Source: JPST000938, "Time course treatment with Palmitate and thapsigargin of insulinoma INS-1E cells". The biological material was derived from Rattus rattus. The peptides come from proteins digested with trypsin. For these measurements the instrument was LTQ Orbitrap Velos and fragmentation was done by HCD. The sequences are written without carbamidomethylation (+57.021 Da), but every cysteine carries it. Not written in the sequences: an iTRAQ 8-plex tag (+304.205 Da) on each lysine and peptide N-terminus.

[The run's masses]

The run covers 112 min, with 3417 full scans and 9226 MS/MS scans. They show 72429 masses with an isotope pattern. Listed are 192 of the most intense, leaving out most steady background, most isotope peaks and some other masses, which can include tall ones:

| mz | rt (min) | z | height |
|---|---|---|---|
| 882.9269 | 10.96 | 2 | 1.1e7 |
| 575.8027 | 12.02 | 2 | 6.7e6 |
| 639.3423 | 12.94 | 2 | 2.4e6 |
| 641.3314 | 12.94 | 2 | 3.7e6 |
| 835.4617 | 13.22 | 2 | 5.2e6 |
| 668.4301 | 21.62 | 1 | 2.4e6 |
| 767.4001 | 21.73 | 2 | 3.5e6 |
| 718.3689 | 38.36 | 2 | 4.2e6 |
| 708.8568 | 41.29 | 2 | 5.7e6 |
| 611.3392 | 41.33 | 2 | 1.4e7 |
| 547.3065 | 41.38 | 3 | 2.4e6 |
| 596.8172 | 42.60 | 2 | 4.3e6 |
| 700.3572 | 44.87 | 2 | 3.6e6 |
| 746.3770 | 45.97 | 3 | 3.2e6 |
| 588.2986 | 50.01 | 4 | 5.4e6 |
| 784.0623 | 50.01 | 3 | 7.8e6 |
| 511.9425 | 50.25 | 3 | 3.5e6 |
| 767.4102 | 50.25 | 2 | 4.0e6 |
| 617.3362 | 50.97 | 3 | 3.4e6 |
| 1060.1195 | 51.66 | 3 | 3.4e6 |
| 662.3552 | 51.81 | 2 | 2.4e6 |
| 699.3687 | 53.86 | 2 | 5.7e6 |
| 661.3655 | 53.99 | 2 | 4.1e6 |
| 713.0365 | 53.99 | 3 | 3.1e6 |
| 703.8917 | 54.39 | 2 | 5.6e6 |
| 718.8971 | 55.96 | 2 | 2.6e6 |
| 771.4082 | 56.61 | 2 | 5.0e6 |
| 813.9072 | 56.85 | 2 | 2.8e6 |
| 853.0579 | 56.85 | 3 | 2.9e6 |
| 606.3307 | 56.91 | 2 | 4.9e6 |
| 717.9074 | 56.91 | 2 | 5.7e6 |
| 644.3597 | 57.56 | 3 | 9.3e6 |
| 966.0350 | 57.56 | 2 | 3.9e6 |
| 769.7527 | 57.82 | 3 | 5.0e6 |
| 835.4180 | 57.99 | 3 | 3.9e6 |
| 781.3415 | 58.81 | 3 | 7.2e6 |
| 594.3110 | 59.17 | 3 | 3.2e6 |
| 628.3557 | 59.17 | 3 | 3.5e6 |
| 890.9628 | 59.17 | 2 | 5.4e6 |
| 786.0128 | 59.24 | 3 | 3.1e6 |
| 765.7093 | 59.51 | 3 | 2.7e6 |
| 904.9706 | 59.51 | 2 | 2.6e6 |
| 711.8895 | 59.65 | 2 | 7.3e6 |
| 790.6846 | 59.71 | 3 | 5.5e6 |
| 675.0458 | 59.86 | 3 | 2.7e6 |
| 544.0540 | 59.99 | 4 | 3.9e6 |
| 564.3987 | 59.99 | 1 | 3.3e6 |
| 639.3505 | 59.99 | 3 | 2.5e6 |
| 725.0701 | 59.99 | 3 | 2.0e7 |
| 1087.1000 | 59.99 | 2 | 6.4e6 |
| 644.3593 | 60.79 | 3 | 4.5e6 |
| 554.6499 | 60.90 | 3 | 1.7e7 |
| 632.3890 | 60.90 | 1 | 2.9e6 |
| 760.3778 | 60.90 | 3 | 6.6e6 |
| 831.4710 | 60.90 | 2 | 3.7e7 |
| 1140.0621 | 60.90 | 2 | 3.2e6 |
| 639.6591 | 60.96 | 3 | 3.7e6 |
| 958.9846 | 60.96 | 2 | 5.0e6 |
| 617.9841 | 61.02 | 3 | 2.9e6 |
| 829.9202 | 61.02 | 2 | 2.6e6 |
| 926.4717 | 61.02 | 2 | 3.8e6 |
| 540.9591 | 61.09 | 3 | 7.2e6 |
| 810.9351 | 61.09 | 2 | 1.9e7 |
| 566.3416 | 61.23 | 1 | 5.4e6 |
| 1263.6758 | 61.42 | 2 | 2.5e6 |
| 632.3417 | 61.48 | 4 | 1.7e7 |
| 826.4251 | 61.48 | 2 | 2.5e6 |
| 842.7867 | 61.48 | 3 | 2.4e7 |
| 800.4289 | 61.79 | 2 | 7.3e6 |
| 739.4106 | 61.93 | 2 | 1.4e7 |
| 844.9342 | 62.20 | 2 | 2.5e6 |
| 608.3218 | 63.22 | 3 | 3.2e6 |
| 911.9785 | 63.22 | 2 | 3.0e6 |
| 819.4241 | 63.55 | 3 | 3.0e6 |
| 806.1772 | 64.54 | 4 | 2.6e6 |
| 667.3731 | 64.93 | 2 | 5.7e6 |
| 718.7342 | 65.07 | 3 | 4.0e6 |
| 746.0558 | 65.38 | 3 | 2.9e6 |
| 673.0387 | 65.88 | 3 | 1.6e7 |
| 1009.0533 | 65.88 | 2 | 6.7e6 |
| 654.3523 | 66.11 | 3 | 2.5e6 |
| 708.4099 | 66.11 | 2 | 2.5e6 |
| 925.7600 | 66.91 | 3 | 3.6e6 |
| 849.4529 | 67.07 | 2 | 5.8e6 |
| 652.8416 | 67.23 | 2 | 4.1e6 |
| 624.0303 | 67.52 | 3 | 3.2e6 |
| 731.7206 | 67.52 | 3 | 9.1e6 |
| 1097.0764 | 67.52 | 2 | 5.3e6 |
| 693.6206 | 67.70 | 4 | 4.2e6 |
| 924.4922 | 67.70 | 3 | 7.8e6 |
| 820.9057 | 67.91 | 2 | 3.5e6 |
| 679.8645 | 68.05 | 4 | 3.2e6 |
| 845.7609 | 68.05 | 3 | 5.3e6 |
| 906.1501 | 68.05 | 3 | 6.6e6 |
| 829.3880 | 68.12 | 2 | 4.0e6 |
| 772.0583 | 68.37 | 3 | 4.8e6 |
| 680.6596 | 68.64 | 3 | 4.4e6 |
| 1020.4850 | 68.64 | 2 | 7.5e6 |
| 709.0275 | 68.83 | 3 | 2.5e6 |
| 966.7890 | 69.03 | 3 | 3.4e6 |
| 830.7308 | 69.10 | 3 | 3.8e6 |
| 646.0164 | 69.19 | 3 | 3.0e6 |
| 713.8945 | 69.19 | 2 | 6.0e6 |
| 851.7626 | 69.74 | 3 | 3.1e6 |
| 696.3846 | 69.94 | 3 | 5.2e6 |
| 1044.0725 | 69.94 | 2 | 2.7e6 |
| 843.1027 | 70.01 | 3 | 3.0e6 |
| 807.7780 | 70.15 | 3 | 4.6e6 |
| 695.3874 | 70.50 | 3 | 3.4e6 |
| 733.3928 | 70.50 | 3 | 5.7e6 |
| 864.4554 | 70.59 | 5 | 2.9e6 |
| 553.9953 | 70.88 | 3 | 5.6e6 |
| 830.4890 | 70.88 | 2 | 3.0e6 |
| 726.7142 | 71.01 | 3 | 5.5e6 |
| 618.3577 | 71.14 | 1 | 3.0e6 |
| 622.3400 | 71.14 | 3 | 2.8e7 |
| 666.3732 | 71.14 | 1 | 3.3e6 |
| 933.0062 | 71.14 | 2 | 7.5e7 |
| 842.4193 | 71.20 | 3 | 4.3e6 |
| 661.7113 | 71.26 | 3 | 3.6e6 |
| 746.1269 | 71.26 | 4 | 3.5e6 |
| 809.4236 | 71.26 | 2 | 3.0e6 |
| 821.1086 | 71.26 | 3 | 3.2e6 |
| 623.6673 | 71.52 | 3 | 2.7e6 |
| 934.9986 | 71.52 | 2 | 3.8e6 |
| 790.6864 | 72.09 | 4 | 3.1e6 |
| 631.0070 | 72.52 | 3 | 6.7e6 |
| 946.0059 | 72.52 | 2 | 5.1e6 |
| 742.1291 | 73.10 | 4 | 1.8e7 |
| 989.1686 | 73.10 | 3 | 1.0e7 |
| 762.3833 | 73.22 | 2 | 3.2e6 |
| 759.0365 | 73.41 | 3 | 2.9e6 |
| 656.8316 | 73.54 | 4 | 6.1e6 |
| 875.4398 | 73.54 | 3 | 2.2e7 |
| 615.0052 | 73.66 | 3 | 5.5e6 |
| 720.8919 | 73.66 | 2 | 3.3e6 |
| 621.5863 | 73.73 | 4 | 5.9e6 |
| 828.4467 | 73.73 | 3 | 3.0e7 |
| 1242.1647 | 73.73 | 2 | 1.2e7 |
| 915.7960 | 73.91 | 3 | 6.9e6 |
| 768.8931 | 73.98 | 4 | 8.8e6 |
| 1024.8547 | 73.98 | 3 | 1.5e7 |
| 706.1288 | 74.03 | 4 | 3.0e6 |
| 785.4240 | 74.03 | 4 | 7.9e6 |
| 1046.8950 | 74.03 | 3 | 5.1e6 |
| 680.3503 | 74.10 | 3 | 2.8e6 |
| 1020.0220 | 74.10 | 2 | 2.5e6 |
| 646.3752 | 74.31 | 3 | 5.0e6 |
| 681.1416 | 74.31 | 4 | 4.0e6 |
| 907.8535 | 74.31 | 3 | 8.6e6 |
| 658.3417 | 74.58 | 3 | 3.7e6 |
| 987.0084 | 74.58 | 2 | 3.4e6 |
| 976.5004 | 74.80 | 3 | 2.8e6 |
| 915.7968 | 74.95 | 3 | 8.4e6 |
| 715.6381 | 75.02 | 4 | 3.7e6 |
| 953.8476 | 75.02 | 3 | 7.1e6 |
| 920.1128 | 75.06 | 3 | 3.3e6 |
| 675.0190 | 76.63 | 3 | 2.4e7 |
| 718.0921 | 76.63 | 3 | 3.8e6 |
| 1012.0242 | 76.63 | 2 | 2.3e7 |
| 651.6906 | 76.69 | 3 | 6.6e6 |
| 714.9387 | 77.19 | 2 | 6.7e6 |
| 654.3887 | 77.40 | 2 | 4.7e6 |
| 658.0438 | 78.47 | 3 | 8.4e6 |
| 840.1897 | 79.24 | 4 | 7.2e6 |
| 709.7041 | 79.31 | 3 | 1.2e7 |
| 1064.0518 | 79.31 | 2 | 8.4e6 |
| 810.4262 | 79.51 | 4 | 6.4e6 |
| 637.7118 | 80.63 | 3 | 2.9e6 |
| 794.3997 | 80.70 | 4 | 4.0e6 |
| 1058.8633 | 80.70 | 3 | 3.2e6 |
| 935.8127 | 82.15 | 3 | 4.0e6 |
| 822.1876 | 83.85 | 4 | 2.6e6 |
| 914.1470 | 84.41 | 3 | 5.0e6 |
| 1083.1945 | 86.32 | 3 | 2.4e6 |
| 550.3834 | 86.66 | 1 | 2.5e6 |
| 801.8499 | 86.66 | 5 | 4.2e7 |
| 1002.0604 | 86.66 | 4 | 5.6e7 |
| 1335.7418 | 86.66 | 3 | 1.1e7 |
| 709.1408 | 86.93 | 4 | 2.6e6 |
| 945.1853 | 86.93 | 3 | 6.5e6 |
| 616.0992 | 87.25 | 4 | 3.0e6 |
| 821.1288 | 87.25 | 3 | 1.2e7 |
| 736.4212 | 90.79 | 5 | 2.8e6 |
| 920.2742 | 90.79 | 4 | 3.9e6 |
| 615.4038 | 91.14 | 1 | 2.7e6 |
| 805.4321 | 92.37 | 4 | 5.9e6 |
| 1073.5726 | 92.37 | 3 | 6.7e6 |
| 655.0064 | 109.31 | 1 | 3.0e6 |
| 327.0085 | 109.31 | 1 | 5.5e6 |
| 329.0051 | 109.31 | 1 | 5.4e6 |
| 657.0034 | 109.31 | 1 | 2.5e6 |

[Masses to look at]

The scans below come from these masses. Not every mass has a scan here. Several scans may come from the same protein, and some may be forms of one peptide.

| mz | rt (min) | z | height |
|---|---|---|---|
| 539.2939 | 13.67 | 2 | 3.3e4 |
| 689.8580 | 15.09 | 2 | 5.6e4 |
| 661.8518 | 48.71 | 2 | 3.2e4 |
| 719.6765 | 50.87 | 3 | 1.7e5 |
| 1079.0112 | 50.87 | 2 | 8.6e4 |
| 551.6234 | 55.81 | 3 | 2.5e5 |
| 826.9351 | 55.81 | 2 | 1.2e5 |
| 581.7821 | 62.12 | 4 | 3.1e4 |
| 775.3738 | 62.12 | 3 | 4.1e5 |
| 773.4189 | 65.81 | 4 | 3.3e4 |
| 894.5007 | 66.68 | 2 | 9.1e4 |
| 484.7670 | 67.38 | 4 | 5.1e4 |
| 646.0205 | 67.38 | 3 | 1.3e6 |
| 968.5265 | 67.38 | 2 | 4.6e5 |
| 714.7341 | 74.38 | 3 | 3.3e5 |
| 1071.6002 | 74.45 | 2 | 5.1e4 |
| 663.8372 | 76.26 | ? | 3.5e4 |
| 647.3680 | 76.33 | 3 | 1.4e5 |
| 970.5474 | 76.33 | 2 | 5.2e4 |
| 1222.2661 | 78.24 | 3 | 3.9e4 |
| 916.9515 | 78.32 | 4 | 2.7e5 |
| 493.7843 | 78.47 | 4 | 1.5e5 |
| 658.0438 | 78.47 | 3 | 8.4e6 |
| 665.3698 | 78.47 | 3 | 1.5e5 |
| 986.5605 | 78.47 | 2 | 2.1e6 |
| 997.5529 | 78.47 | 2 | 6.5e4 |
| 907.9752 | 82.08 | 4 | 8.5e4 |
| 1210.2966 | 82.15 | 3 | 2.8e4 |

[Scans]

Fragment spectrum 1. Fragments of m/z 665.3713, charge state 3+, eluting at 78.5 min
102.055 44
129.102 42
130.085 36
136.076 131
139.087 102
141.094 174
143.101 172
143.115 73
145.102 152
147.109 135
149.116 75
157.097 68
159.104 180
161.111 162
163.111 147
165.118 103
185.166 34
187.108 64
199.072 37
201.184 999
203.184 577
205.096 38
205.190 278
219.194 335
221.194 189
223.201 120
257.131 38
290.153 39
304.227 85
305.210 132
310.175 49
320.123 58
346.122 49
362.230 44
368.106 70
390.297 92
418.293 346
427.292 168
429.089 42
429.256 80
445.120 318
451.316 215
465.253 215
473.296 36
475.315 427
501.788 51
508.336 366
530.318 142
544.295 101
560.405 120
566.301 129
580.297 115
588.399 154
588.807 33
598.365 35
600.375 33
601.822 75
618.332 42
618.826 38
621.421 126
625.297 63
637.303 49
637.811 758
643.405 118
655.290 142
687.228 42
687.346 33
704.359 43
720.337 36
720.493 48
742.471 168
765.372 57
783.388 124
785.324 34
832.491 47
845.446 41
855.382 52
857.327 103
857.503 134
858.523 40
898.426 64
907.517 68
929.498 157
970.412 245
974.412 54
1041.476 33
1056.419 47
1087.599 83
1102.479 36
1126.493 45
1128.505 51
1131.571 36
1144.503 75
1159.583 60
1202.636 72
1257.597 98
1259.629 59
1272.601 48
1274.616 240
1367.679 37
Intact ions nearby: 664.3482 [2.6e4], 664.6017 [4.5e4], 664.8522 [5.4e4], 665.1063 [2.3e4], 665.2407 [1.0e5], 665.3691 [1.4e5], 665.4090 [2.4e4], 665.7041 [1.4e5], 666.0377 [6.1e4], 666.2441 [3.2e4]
Proposed peptides:
1) LGIFGDTEDVLGK plus a sodium ion in place of a proton (+21.982 Da), site not determined, probability 90%
Protein: Sarcoplasmic/endoplasmic reticulum calcium ATPase 3 (Atp2a3, P18596, Rattus norvegicus)
Identified fragments: 451.316 -> y1, 508.336 -> y2, 621.421 -> y3, 720.493 -> y4, 1087.599 -> y7, 544.295 -> y7++, 1259.629 -> y9, 418.293 -> b1, 475.315 -> b2, 588.399 -> b3, 907.517 -> b6, 1159.583 -> b8, 1274.616 -> b9, 390.297 -> a1, 560.405 -> a3, 320.123 -> int(FGD), 368.106 -> int(DTE(na)), 305.210 -> whole tag

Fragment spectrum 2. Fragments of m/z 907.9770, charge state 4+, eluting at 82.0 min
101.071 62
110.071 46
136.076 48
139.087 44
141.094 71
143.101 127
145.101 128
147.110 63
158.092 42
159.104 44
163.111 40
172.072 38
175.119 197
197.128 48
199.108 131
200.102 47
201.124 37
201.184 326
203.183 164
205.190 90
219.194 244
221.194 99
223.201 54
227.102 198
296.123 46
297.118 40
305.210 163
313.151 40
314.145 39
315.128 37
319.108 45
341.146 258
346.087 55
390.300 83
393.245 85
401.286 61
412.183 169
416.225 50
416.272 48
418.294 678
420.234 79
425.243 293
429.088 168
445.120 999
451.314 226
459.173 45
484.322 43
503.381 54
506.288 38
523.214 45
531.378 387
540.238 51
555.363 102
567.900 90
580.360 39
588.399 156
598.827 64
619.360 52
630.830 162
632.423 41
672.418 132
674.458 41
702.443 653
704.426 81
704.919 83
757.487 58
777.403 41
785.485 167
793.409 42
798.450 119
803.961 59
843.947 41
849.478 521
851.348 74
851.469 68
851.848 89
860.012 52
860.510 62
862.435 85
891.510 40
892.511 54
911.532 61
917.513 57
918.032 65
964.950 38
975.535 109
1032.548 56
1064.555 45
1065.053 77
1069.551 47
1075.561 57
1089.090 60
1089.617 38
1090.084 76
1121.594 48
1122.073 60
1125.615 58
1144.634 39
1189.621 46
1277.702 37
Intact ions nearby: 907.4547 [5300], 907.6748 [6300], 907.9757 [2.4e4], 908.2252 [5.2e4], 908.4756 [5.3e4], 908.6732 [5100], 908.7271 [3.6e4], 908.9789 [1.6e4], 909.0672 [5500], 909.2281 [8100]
Proposed peptides:
1) LLGNM(ox)PENAQIDDDLFDKINEAM(ox)LIR, probability 99%
Protein: Non-SMC condensin I complex, subunit G (Ncapg, D3ZD72, Rattus norvegicus)
Identified fragments: 175.119 -> y1, 401.286 -> y3, 619.360 -> y5, 862.435 -> y7, 975.535 -> y8, 704.426 -> y9++, 1064.555 -> y15++, 418.294 -> b1, 531.378 -> b2, 588.399 -> b3, 702.443 -> b4, 849.478 -> b5, 1075.561 -> b7, 1189.621 -> b8, 158.092 -> y1-NH3, 484.322 -> y4-CH4SO, 555.363 -> y5-CH4SO, 798.450 -> y7-CH4SO, 911.532 -> y8-CH4SO, 672.418 -> y9-CH4SO++, 1032.548 -> y15-CH4SO++, 785.485 -> b5-CH4SO, 1125.615 -> b8-CH4SO, 390.300 -> a1, 503.381 -> a2, 674.458 -> a4, 297.118 -> int(ENA-H2O), 314.145 -> int(NAQ), 315.128 -> int(ENA), 319.108 -> int(GNM(ox)), 341.146 -> int(PEN), 346.087 -> int(DDD), 412.183 -> int(PENA), 459.173 -> int(IDDD), 540.238 -> int(PENAQ), 101.071 -> Imm-Q, 305.210 -> whole tag, 704.919 -> y9++ 13C, 1065.053 -> y15++ 13C

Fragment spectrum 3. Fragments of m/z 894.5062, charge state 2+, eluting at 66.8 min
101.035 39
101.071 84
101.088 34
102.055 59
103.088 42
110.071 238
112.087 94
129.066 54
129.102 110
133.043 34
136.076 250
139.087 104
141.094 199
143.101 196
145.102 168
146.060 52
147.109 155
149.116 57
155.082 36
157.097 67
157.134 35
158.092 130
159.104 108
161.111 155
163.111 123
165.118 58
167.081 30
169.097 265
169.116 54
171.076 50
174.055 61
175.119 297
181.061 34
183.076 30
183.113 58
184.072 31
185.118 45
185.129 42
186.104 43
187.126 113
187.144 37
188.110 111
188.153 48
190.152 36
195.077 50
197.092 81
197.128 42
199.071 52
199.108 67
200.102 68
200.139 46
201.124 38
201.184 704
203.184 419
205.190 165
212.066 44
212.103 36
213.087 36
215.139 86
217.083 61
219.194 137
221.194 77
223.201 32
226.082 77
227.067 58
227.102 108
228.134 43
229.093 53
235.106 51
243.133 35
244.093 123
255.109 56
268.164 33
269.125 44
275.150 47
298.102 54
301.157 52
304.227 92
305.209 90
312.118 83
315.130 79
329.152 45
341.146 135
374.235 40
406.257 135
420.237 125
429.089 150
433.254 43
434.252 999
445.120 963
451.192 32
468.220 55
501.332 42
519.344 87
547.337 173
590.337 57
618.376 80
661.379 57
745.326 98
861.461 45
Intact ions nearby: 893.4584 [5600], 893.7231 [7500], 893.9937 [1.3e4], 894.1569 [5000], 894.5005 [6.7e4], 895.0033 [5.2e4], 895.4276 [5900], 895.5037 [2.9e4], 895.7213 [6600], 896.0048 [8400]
Proposed peptides: not identified

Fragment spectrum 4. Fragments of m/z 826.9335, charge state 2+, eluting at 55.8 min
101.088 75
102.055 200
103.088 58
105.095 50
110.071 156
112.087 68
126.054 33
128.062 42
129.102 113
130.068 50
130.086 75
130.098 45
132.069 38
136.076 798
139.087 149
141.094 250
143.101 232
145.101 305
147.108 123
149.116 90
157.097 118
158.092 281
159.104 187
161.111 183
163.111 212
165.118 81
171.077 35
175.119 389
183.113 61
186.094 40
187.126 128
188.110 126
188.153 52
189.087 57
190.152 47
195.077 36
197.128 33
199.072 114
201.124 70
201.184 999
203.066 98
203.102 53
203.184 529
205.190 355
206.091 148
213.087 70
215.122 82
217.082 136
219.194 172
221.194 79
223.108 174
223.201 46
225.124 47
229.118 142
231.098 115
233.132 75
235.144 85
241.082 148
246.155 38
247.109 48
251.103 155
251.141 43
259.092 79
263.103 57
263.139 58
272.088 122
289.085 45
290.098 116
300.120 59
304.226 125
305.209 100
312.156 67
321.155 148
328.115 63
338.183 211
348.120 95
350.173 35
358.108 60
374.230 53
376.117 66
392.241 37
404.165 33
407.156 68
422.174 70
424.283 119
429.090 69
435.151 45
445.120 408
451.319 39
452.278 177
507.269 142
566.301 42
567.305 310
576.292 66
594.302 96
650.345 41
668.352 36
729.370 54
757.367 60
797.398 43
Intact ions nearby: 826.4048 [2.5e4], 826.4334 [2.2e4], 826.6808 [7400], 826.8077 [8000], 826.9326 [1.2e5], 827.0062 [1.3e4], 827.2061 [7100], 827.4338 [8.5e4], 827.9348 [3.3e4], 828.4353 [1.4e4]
Proposed peptides:
1) FDTEEEFK, probability 90%
Protein: Arginine--tRNA ligase, cytoplasmic (Rars1, P40329, Rattus norvegicus)
Identified fragments: 451.319 -> y1, 452.278 -> b1, 567.305 -> b2, 668.352 -> b3, 797.398 -> b4, 650.345 -> b3-H2O, 424.283 -> a1, 102.055 -> Imm-E, 305.209 -> whole tag

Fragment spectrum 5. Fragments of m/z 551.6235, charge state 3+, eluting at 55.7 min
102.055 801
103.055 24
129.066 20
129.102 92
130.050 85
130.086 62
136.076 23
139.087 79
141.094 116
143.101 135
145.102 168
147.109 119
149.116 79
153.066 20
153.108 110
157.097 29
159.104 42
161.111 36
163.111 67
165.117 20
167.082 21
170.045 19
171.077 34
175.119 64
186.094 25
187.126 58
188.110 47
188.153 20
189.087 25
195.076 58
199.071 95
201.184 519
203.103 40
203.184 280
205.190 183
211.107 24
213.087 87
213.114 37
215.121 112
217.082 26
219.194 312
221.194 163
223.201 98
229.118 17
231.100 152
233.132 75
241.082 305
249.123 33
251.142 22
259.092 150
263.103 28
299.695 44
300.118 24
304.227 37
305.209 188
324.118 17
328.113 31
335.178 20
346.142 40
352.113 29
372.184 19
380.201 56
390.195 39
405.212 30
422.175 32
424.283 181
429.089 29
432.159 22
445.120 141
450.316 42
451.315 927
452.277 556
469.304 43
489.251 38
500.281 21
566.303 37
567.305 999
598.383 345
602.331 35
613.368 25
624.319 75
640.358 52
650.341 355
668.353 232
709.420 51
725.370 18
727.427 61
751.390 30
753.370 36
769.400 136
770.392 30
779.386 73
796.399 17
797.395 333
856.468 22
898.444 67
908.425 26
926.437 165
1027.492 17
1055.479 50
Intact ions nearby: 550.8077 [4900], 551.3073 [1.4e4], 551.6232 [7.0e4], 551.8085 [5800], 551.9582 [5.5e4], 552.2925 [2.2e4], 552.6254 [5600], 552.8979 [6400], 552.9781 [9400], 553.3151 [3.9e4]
Same neutral mass as scan 4, in a different charge state and at about the same time. Recurring here: that scan's b1, b2, b3, b4 and y1.
Proposed peptides:
1) FDTEEEFK, probability 99%
Protein: Arginine--tRNA ligase, cytoplasmic (Rars1, P40329, Rattus norvegicus)
Identified fragments: 451.315 -> y1, 598.383 -> y2, 299.695 -> y2++, 727.427 -> y3, 856.468 -> y4, 452.277 -> b1, 567.305 -> b2, 668.353 -> b3, 797.395 -> b4, 926.437 -> b5, 1055.479 -> b6, 709.420 -> y3-H2O, 650.341 -> b3-H2O, 779.386 -> b4-H2O, 908.425 -> b5-H2O, 424.283 -> a1, 640.358 -> a3, 769.400 -> a4, 898.444 -> a5, 1027.492 -> a6, 189.087 -> int(DT-CO), 199.071 -> int(DT-H2O), 203.103 -> int(TE-CO), 213.087 -> int(TE-H2O), 217.082 -> int(DT), 231.100 -> int(TE), 241.082 -> int(EE-H2O), 259.092 -> int(EE), 102.055 -> Imm-E, 305.209 -> whole tag, 770.392 -> a4 13C

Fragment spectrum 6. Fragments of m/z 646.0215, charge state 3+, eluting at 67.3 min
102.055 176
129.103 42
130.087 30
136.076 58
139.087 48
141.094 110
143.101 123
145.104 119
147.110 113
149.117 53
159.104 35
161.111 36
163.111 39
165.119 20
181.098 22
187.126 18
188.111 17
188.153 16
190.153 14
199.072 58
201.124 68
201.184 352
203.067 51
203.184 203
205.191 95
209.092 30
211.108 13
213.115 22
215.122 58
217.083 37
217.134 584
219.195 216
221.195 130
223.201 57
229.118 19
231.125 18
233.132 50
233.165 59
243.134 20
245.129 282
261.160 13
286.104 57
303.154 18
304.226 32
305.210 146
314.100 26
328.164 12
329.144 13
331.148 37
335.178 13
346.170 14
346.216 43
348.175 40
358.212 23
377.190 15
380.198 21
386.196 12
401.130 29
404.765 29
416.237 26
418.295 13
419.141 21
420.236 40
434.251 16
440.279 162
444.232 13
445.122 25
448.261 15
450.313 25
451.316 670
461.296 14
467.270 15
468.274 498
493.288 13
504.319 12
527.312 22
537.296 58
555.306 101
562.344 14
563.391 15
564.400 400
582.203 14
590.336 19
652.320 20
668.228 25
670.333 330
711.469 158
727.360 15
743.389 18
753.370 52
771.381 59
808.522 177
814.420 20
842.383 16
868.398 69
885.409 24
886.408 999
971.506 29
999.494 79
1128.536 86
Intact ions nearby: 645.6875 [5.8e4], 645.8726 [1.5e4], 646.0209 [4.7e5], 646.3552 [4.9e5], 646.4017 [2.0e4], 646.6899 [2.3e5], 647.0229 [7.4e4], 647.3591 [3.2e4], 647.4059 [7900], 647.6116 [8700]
Proposed peptides:
1) YSDTDIEPFLK, probability 99%
Protein: Cytoskeleton-associated protein 5 (Ckap5, A0A8I6ALB1, Rattus norvegicus)
Identified fragments: 451.316 -> y1, 564.400 -> y2, 711.469 -> y3, 808.522 -> y4, 404.765 -> y4++, 468.274 -> b1, 555.306 -> b2, 670.333 -> b3, 771.381 -> b4, 886.408 -> b5, 999.494 -> b6, 1128.536 -> b7, 537.296 -> b2-H2O, 652.320 -> b3-H2O, 753.370 -> b4-H2O, 868.398 -> b5-H2O, 440.279 -> a1, 527.312 -> a2, 743.389 -> a4, 971.506 -> a6, 199.072 -> int(DT-H2O), 201.124 -> int(DI-CO), 203.067 -> int(SD), 217.083 -> int(DT), 217.134 -> int(PF-CO), 229.118 -> int(DI), 233.165 -> int(FL-CO), 243.134 -> int(IE), 245.129 -> int(PF), 261.160 -> int(FL), 358.212 -> int(PFL), 419.141 -> int(SDTD), 102.055 -> Imm-E, 136.076 -> Imm-Y, 305.210 -> whole tag

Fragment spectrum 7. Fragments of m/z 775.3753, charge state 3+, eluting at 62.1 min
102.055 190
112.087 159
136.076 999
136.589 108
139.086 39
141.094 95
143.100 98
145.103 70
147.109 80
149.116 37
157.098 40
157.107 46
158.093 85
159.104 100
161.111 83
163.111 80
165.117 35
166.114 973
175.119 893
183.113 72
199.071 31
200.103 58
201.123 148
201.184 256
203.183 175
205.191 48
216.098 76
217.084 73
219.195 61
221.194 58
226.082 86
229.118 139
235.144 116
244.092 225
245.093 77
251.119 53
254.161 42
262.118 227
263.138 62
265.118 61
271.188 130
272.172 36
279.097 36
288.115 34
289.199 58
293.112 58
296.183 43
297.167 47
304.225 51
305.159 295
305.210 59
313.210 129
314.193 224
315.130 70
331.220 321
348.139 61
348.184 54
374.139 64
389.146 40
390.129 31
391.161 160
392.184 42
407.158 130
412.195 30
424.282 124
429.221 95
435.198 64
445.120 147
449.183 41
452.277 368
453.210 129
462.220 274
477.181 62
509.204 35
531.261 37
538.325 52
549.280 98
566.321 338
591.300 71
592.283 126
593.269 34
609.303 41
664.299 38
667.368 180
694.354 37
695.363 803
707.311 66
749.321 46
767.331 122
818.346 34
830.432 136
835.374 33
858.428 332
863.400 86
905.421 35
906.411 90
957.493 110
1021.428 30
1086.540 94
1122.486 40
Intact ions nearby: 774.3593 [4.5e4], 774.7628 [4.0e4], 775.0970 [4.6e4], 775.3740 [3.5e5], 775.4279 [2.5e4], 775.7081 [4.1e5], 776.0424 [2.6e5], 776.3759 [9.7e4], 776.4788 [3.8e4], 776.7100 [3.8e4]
Proposed peptides:
1) FNEYVEVTDAQDYDRR, probability 99%
Protein: Phosphatase and actin regulator 4 (Phactr4, A0A8I6AQY6, Rattus norvegicus)
Identified fragments: 175.119 -> y1, 331.220 -> y2, 166.114 -> y2++, 609.303 -> y4, 305.159 -> y4++, 462.220 -> y7++, 452.277 -> b1, 566.321 -> b2, 695.363 -> b3, 858.428 -> b4, 957.493 -> b5, 1086.540 -> b6, 157.107 -> y1-H2O, 158.093 -> y1-NH3, 313.210 -> y2-H2O, 314.193 -> y2-NH3, 429.221 -> y3-NH3, 591.300 -> y4-H2O, 592.283 -> y4-NH3, 707.311 -> y5-NH3, 835.374 -> y6-NH3, 905.421 -> y7-H2O, 906.411 -> y7-NH3, 453.210 -> y7-H2O++, 1021.428 -> y8-NH3, 1122.486 -> y9-NH3, 424.282 -> a1, 538.325 -> a2, 667.368 -> a3, 830.432 -> a4, 183.113 -> int(VT-H2O), 199.071 -> int(TD-H2O), 200.103 -> int(AQ), 201.123 -> int(VT), 216.098 -> int(NE-CO), 217.084 -> int(TD), 226.082 -> int(NE-H2O), 229.118 -> int(VE), 235.144 -> int(YV-CO), 244.092 -> int(NE), 263.138 -> int(YV), 265.118 -> int(EY-CO), 279.097 -> int(DY), 288.115 -> int(TDA), 293.112 -> int(EY), 315.130 -> int(DAQ), 389.146 -> int(NEY-H2O), 392.184 -> int(EYV), 407.158 -> int(NEY), 435.198 -> int(YDR), 102.055 -> Imm-E, 112.087 -> Imm-R-NH3, 136.076 -> Imm-Y, 305.210 -> whole tag, 245.093 -> int(NE) 13C

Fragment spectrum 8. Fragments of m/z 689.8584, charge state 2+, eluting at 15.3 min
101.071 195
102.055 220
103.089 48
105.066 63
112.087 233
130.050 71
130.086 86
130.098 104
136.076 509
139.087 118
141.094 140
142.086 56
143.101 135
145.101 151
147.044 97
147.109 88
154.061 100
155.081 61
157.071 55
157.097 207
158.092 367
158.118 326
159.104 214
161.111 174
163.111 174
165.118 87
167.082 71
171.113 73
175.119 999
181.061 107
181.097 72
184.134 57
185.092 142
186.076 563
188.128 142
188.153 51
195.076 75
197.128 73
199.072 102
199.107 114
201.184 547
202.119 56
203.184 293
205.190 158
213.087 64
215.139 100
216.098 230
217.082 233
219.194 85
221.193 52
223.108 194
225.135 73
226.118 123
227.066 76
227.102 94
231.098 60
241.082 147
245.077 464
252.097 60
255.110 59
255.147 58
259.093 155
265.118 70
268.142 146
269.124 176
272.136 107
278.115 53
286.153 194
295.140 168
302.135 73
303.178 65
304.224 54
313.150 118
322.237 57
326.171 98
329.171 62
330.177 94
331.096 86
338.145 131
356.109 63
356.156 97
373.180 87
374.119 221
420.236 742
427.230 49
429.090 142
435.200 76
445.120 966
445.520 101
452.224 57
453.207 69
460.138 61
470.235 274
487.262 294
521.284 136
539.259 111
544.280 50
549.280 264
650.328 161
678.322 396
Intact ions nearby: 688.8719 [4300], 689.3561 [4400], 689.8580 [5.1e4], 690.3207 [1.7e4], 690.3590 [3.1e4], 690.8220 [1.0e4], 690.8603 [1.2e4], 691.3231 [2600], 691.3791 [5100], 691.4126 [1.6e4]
Proposed peptides:
1) DEELTPSQR, probability 99%
Protein: Membrane-bound glycerophospholipid O-acyltransferase 2 (Mboat2, Q3T1J2, Rattus norvegicus)
Identified fragments: 175.119 -> y1, 303.178 -> y2, 487.262 -> y4, 420.236 -> b1, 549.280 -> b2, 678.322 -> b3, 158.092 -> y1-NH3, 286.153 -> y2-NH3, 373.180 -> y3-NH3, 470.235 -> y4-NH3, 521.284 -> a2, 650.328 -> a3, 295.140 -> int(PSQ-H2O), 313.150 -> int(PSQ), 101.071 -> Imm-Q, 102.055 -> Imm-E, 112.087 -> Imm-R-NH3

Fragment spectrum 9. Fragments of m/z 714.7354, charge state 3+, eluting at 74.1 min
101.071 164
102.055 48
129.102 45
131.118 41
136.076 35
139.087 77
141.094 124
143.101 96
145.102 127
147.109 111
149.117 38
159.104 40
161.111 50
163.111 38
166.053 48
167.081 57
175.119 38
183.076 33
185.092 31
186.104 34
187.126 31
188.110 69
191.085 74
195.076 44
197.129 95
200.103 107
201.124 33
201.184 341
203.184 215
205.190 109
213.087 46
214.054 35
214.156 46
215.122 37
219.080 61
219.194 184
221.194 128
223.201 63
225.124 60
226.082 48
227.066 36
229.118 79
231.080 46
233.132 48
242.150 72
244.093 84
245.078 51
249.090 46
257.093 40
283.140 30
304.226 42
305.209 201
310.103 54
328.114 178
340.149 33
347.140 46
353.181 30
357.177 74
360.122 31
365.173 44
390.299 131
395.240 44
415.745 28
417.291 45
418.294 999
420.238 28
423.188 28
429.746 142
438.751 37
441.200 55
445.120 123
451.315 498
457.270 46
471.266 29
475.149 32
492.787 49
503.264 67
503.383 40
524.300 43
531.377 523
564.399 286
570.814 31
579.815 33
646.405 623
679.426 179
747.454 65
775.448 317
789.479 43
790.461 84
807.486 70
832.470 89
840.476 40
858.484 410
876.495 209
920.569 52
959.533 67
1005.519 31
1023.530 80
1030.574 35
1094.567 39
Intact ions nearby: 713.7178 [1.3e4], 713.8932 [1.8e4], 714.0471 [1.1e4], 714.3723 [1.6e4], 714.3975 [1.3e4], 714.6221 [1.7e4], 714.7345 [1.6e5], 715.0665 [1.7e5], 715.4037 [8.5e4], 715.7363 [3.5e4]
Proposed peptides:
1) IIDETM(ox)AQLQDLK, probability 99%
Protein: Structural maintenance of chromosomes protein 1A (Smc1a, Q9Z1M9, Rattus norvegicus)
Identified fragments: 451.315 -> y1, 564.399 -> y2, 679.426 -> y3, 807.486 -> y4, 920.569 -> y5, 418.294 -> b1, 531.377 -> b2, 646.405 -> b3, 775.448 -> b4, 876.495 -> b5, 1023.530 -> b6, 1094.567 -> b7, 789.479 -> y4-H2O, 790.461 -> y4-NH3, 395.240 -> y4-H2O++, 858.484 -> b5-H2O, 959.533 -> b6-CH4SO, 1005.519 -> b6-H2O, 1030.574 -> b7-CH4SO, 390.299 -> a1, 503.383 -> a2, 747.454 -> a4, 191.085 -> int(M(ox)A-CO), 200.103 -> int(AQ), 201.124 -> int(ID-CO), 214.156 -> int(QL-CO), 219.080 -> int(M(ox)A), 227.066 -> int(DE-H2O), 229.118 -> int(ID), 231.080 -> int(TM(ox)-H2O), 242.150 -> int(QL), 244.093 -> int(QD), 245.078 -> int(DE), 249.090 -> int(TM(ox)), 347.140 -> int(M(ox)AQ), 357.177 -> int(LQD), 101.071 -> Imm-Q, 102.055 -> Imm-E, 305.209 -> whole tag

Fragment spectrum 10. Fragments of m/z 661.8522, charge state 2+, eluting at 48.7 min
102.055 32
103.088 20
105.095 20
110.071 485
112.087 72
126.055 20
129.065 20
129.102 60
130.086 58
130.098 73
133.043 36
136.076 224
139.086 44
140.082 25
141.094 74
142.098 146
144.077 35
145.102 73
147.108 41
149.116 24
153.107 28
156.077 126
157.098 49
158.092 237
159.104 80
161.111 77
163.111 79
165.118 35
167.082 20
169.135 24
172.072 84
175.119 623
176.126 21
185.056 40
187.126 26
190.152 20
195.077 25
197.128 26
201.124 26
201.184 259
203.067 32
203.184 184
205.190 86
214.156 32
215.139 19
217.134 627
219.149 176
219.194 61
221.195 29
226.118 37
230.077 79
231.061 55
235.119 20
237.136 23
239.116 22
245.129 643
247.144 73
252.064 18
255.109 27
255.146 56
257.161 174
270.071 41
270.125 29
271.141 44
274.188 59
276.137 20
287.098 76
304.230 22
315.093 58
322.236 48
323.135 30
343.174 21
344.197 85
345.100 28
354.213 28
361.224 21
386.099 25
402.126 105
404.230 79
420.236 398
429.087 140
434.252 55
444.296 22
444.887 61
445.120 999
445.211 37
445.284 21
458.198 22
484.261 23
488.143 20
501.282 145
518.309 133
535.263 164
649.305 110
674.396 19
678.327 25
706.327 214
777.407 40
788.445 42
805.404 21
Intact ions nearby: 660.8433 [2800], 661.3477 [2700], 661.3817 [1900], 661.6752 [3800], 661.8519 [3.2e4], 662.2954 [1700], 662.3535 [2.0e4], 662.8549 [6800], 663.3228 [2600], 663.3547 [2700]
Proposed peptides:
1) DDNGVPFVR, probability 99%
Protein: Fructose-bisphosphate aldolase C (Aldoc, P09117, Rattus norvegicus)
Identified fragments: 175.119 -> y1, 274.188 -> y2, 518.309 -> y4, 674.396 -> y6, 788.445 -> y7, 420.236 -> b1, 535.263 -> b2, 649.305 -> b3, 706.327 -> b4, 805.404 -> b5, 158.092 -> y1-NH3, 257.161 -> y2-NH3, 404.230 -> y3-NH3, 501.282 -> y4-NH3, 678.327 -> a4, 777.407 -> a5, 271.141 -> int(NGV), 287.098 -> int(DNG), 344.197 -> int(VPF), 112.087 -> Imm-R-NH3, 176.126 -> y1 13C

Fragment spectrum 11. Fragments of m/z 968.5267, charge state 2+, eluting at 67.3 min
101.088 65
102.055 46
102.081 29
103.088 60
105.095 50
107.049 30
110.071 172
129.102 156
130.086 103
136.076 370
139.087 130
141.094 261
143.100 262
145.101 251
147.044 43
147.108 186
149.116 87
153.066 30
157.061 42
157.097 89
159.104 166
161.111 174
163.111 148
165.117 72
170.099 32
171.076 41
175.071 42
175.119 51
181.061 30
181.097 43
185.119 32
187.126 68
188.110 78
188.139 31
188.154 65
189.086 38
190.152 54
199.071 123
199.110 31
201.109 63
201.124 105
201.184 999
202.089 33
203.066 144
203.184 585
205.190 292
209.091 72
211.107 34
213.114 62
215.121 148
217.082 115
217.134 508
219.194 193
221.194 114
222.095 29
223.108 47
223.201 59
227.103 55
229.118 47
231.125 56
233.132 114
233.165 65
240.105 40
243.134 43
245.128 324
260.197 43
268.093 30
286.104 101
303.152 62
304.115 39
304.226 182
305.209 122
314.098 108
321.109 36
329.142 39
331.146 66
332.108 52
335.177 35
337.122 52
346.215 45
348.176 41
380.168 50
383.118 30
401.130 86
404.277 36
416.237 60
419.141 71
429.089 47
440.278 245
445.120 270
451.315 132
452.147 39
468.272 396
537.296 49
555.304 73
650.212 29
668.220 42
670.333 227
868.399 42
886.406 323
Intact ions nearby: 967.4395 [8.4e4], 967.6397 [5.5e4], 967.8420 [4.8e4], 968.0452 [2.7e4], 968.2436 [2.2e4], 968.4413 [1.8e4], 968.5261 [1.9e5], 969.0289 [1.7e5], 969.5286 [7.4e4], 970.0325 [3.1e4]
Same neutral mass as scan 6, in a different charge state and at about the same time. Shared peaks include scan 6's b1, b2, b3, b5 and y1.
Proposed peptides:
1) YSDTDIEPFLK, probability 99%
Protein: Cytoskeleton-associated protein 5 (Ckap5, A0A8I6ALB1, Rattus norvegicus)
Identified fragments: 451.315 -> y1, 468.272 -> b1, 555.304 -> b2, 670.333 -> b3, 886.406 -> b5, 537.296 -> b2-H2O, 868.399 -> b5-H2O, 440.278 -> a1, 102.055 -> Imm-E, 136.076 -> Imm-Y, 305.209 -> whole tag

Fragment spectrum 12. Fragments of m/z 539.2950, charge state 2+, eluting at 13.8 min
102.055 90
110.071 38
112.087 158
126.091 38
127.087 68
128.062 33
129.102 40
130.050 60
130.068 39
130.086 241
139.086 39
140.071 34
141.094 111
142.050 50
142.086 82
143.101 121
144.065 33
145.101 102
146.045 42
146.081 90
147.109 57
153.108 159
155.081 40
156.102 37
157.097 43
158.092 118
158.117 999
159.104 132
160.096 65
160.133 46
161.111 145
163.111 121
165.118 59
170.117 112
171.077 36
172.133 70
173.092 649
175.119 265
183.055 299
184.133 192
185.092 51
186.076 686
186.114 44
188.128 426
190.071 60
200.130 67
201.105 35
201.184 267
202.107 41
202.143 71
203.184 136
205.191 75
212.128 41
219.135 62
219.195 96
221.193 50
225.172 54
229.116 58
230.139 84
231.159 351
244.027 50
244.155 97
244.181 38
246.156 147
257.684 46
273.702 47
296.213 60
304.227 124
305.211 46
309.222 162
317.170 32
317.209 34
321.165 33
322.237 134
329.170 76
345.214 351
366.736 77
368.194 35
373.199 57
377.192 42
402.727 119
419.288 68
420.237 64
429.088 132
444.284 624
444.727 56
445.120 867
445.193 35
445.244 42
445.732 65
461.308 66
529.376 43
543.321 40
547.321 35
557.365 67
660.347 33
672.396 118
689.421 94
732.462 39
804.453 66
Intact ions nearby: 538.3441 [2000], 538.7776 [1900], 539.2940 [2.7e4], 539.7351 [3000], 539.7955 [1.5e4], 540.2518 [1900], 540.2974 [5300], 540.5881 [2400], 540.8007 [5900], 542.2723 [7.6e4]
Proposed peptides:
1) RIDDTGP, probability 90%
Protein: Intraflagellar transport protein 122 homolog (Ift122, A0ABK0LHF1, Rattus norvegicus)
Identified fragments: 173.092 -> y2, 461.308 -> b1, 689.421 -> b3, 804.453 -> b4, 402.727 -> b4++, 155.081 -> y2-H2O, 557.365 -> b2-NH3, 672.396 -> b3-NH3, 444.727 -> b5-NH3++, 112.087 -> Imm-R-NH3, 305.211 -> whole tag

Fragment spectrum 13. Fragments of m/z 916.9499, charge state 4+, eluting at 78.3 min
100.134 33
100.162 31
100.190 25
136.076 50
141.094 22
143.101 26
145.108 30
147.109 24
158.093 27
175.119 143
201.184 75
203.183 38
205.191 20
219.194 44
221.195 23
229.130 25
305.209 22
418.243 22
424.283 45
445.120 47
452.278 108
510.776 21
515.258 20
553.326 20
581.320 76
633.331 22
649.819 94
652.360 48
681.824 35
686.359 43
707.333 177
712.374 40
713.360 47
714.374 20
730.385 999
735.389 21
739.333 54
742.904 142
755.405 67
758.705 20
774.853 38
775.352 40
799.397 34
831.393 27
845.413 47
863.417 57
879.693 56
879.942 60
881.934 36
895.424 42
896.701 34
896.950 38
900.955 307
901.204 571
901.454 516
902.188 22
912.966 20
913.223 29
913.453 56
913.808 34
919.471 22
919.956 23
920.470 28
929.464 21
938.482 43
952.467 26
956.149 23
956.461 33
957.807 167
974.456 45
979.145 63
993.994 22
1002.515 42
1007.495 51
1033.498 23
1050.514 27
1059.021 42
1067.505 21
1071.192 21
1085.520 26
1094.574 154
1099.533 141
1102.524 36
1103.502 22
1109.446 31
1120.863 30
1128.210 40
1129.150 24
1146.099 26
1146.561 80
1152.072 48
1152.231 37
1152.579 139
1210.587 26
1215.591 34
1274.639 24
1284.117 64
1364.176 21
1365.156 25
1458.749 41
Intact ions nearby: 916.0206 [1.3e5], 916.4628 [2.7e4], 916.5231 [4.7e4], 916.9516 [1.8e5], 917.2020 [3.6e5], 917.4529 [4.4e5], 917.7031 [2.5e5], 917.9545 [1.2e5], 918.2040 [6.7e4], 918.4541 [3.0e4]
Proposed peptides:
1) FEAM(ox)ERYDDAIQLYDRILQEDPTNTAAR, probability 99%
Protein: ER membrane protein complex subunit 2 (Emc2, B0BNG0, Rattus norvegicus)
Identified fragments: 175.119 -> y1, 418.243 -> y4, 633.331 -> y6, 730.385 -> y7, 845.413 -> y8, 974.456 -> y9, 1102.524 -> y10, 1215.591 -> y11, 742.904 -> y13++, 881.934 -> y15++, 938.482 -> y16++, 1002.515 -> y17++, 1094.574 -> y19++, 1152.072 -> y20++, 956.149 -> y24+++, 452.278 -> b1, 581.320 -> b2, 652.360 -> b3, 799.397 -> b4, 681.824 -> b8++, 739.333 -> b9++, 774.853 -> b10++, 831.393 -> b11++, 895.424 -> b12++, 1033.498 -> b14++, 979.145 -> b21+++, 158.093 -> y1-NH3, 229.130 -> y2-NH3, 515.258 -> y5-NH3, 712.374 -> y7-H2O, 713.360 -> y7-NH3, 956.461 -> y9-H2O, 929.464 -> y16-H2O++, 993.994 -> y17-NH3++, 735.389 -> b4-CH4SO, 1067.505 -> b6-NH3, 424.283 -> a1, 553.326 -> a2, 900.955 -> precursor-CH4SO++++, 136.076 -> Imm-Y, 305.209 -> whole tag, 714.374 -> y7-NH3 13C, 775.352 -> b10++ 13C, 901.204 -> precursor-CH4SO++++ 13C, 901.454 -> precursor-CH4SO++++ 13C2

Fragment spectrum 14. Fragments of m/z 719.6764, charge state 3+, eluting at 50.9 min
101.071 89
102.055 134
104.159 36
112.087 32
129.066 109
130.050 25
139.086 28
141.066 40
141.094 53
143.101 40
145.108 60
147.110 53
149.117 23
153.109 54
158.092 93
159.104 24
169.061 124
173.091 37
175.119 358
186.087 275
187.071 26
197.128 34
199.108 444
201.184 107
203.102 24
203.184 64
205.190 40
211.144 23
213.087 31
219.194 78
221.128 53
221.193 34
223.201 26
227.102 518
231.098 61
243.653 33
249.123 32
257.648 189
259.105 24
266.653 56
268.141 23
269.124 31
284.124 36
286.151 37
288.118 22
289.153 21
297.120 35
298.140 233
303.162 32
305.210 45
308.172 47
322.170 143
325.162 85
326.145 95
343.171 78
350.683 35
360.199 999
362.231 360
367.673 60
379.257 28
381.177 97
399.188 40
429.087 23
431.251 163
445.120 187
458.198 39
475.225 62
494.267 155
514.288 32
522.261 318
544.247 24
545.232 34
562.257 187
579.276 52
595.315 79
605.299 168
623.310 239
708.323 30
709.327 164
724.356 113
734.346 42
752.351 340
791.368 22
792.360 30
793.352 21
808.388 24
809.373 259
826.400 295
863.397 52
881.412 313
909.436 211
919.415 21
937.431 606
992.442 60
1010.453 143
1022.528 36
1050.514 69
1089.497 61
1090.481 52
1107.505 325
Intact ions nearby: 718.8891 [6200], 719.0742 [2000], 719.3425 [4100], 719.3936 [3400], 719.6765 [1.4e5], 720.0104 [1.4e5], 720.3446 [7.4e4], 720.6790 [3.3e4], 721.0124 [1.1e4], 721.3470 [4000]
Proposed peptides:
1) GCTEGQLPEATFSDGQR, probability 99%
Protein: WD repeat-containing protein 81 (Wdr81, D4A929, Rattus norvegicus)
Identified fragments: 175.119 -> y1, 360.199 -> y3, 475.225 -> y4, 562.257 -> y5, 709.327 -> y6, 881.412 -> y8, 1010.453 -> y9, 1107.505 -> y10, 362.231 -> b1, 522.261 -> b2, 623.310 -> b3, 752.351 -> b4, 809.373 -> b5, 937.431 -> b6, 1050.514 -> b7, 158.092 -> y1-NH3, 286.151 -> y2-NH3, 343.171 -> y3-NH3, 458.198 -> y4-NH3, 544.247 -> y5-H2O, 545.232 -> y5-NH3, 792.360 -> y7-H2O, 793.352 -> y7-NH3, 863.397 -> y8-H2O, 992.442 -> y9-H2O, 1089.497 -> y10-H2O, 1090.481 -> y10-NH3, 605.299 -> b3-H2O, 734.346 -> b4-H2O, 791.368 -> b5-H2O, 919.415 -> b6-H2O, 494.267 -> a2, 595.315 -> a3, 724.356 -> a4, 909.436 -> a6, 1022.528 -> a7, 169.061 -> int(EG-H2O), 173.091 -> int(AT), 186.087 -> int(GQ), 187.071 -> int(EG), 199.108 -> int(PE-CO), 203.102 -> int(TE-CO), 211.144 -> int(LP), 213.087 -> int(TE-H2O), 221.128 -> int(TF-CO), 227.102 -> int(PE), 231.098 -> int(TE), 249.123 -> int(TF), 288.118 -> int(TEG), 298.140 -> int(PEA), 399.188 -> int(PEAT), 101.071 -> Imm-Q, 102.055 -> Imm-E, 112.087 -> Imm-R-NH3, 305.210 -> whole tag

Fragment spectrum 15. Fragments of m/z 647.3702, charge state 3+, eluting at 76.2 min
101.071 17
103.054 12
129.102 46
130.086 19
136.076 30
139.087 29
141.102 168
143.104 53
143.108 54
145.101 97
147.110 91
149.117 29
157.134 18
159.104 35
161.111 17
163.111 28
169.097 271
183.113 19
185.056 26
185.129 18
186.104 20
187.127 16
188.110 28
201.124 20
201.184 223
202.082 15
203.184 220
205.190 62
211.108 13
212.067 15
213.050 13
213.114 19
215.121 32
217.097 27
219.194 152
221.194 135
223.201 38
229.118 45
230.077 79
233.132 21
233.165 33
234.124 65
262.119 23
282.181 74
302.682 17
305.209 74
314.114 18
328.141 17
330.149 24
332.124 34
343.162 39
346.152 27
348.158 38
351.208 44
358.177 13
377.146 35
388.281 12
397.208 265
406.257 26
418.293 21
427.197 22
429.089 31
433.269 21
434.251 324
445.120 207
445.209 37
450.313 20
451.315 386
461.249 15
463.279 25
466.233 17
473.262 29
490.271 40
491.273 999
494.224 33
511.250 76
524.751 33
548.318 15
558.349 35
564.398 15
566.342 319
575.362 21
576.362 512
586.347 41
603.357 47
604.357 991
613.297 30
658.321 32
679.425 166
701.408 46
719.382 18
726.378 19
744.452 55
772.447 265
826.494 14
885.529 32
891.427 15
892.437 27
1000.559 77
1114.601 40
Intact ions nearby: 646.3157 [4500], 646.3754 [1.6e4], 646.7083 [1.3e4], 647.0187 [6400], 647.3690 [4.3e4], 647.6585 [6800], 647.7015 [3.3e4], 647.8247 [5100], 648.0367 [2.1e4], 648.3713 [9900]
Proposed peptides:
1) EGIPALDNFLDK, probability 99%
Protein: Elongation factor 2 (Eef2, P05197, Rattus norvegicus)
Identified fragments: 451.315 -> y1, 566.342 -> y2, 679.425 -> y3, 826.494 -> y4, 434.251 -> b1, 491.273 -> b2, 604.357 -> b3, 701.408 -> b4, 772.447 -> b5, 885.529 -> b6, 1000.559 -> b7, 1114.601 -> b8, 473.262 -> b2-H2O, 586.347 -> b3-H2O, 406.257 -> a1, 463.279 -> a2, 576.362 -> a3, 744.452 -> a5, 141.102 -> int(PA-CO), 157.134 -> int(AL-CO), 169.097 -> int(PA), 185.129 -> int(AL), 201.124 -> int(LD-CO), 202.082 -> int(DN-CO), 229.118 -> int(LD), 230.077 -> int(DN), 234.124 -> int(NF-CO), 262.119 -> int(NF), 282.181 -> int(IPA), 343.162 -> int(LDN), 377.146 -> int(DNF), 397.208 -> int(PALD), 511.250 -> int(PALDN), 658.321 -> int(PALDNF), 305.209 -> whole tag

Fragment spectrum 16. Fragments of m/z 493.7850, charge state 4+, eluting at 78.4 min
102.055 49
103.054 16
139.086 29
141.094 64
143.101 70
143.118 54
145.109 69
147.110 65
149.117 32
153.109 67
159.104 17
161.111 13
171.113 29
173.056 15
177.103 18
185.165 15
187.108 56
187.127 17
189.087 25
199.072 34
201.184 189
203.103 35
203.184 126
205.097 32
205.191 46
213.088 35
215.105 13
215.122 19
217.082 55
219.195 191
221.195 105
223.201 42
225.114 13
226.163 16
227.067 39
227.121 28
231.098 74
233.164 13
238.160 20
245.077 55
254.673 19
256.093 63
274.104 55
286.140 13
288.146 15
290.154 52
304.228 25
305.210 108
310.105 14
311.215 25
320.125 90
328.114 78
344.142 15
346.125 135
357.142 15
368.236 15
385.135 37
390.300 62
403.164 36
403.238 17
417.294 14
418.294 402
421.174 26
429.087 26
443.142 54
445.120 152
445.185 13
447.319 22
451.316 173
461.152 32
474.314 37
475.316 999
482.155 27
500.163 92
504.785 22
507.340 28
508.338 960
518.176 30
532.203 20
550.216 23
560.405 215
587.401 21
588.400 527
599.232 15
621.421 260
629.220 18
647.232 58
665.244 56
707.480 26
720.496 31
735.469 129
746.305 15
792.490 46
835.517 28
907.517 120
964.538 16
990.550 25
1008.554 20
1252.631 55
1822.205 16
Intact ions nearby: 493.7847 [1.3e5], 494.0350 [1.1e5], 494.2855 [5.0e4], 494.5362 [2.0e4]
Against scan 1, the neutral mass is about 21.98 Da lighter. Recurring here: that scan's b1, b2, b3, b6, y1, y2, y3 and y4. Moved by the same mass: that scan's b9 to 1252.631.
Proposed peptides:
1) LGIFGDTEDVLGK, probability 99%
Protein: Sarcoplasmic/endoplasmic reticulum calcium ATPase 3 (Atp2a3, P18596, Rattus norvegicus)
Identified fragments: 451.316 -> y1, 226.163 -> y1++, 508.338 -> y2, 254.673 -> y2++, 621.421 -> y3, 311.215 -> y3++, 720.496 -> y4, 835.517 -> y5, 418.294 -> b1, 475.316 -> b2, 588.400 -> b3, 735.469 -> b4, 792.490 -> b5, 907.517 -> b6, 1008.554 -> b7, 1252.631 -> b9, 990.550 -> b7-H2O, 390.300 -> a1, 447.319 -> a2, 560.405 -> a3, 707.480 -> a4, 143.118 -> int(GI-CO), 171.113 -> int(GI), 173.056 -> int(GD), 177.103 -> int(FG-CO), 187.108 -> int(DV-CO), 189.087 -> int(DT-CO), 199.072 -> int(DT-H2O), 203.103 -> int(TE-CO), 205.097 -> int(FG), 213.088 -> int(TE-H2O), 215.105 -> int(DV), 217.082 -> int(DT), 227.067 -> int(ED-H2O), 231.098 -> int(TE), 245.077 -> int(ED), 256.093 -> int(GDT-H2O), 274.104 -> int(GDT), 320.125 -> int(FGD), 328.114 -> int(DTE-H2O), 344.142 -> int(EDV), 346.125 -> int(DTE), 421.174 -> int(FGDT), 445.185 -> int(TEDV), 461.152 -> int(DTED), 102.055 -> Imm-E, 305.210 -> whole tag

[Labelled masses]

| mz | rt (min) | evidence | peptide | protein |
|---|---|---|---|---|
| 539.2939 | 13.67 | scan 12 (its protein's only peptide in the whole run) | RIDDTGP | Ift122 (rests on one peptide) |
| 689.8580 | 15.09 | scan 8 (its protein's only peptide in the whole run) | DEELTPSQR | Mboat2 (rests on one peptide) |
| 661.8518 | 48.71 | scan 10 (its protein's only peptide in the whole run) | DDNGVPFVR | Aldoc (rests on one peptide) |
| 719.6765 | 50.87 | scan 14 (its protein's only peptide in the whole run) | GCTEGQLPEATFSDGQR | Wdr81 (rests on one peptide) |
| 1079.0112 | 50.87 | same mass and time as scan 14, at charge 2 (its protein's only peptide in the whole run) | GCTEGQLPEATFSDGQR | Wdr81 (rests on one peptide) |
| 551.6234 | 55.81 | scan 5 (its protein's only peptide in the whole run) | FDTEEEFK | Rars1 (rests on one peptide) |
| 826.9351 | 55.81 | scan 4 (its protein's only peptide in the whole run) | FDTEEEFK | Rars1 (rests on one peptide) |
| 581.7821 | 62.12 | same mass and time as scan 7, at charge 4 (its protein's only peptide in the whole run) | FNEYVEVTDAQDYDRR | Phactr4 (rests on one peptide) |
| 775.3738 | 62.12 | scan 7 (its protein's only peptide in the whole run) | FNEYVEVTDAQDYDRR | Phactr4 (rests on one peptide) |
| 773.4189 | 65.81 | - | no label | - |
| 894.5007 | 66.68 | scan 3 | no label | - |
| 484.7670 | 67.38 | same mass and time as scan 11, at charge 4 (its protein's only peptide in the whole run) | YSDTDIEPFLK | Ckap5 (rests on one peptide) |
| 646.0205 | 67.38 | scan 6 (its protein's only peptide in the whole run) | YSDTDIEPFLK | Ckap5 (rests on one peptide) |
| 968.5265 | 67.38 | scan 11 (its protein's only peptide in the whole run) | YSDTDIEPFLK | Ckap5 (rests on one peptide) |
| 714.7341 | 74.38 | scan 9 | IIDETM(ox)AQLQDLK | Smc1a |
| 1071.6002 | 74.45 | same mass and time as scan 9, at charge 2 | IIDETM(ox)AQLQDLK | Smc1a |
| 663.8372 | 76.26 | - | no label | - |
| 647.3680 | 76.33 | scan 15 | EGIPALDNFLDK | Eef2 |
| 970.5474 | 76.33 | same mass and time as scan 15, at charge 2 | EGIPALDNFLDK | Eef2 |
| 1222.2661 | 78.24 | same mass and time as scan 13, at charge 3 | FEAM(ox)ERYDDAIQLYDRILQEDPTNTAAR | Emc2 |
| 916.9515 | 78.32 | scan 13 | FEAM(ox)ERYDDAIQLYDRILQEDPTNTAAR | Emc2 |
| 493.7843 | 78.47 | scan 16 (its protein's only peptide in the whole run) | LGIFGDTEDVLGK | Atp2a3 (rests on one peptide) |
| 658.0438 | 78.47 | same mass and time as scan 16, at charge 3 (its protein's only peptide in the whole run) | LGIFGDTEDVLGK | Atp2a3 (rests on one peptide) |
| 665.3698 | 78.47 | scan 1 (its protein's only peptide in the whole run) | LGIFGDTEDVLGK with a sodium ion in place of a proton (+21.982 Da); the site is not settled | Atp2a3 (rests on one peptide) |
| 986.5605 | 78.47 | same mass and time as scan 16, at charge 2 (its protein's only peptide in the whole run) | LGIFGDTEDVLGK | Atp2a3 (rests on one peptide) |
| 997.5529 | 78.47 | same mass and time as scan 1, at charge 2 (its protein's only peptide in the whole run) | LGIFGDTEDVLGK + a sodium ion in place of a proton (+21.982 Da) (site open) | Atp2a3 (rests on one peptide) |
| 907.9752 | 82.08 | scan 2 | LLGNM(ox)PENAQIDDDLFDKINEAM(ox)LIR | Ncapg |
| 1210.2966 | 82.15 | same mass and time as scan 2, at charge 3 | LLGNM(ox)PENAQIDDDLFDKINEAM(ox)LIR | Ncapg |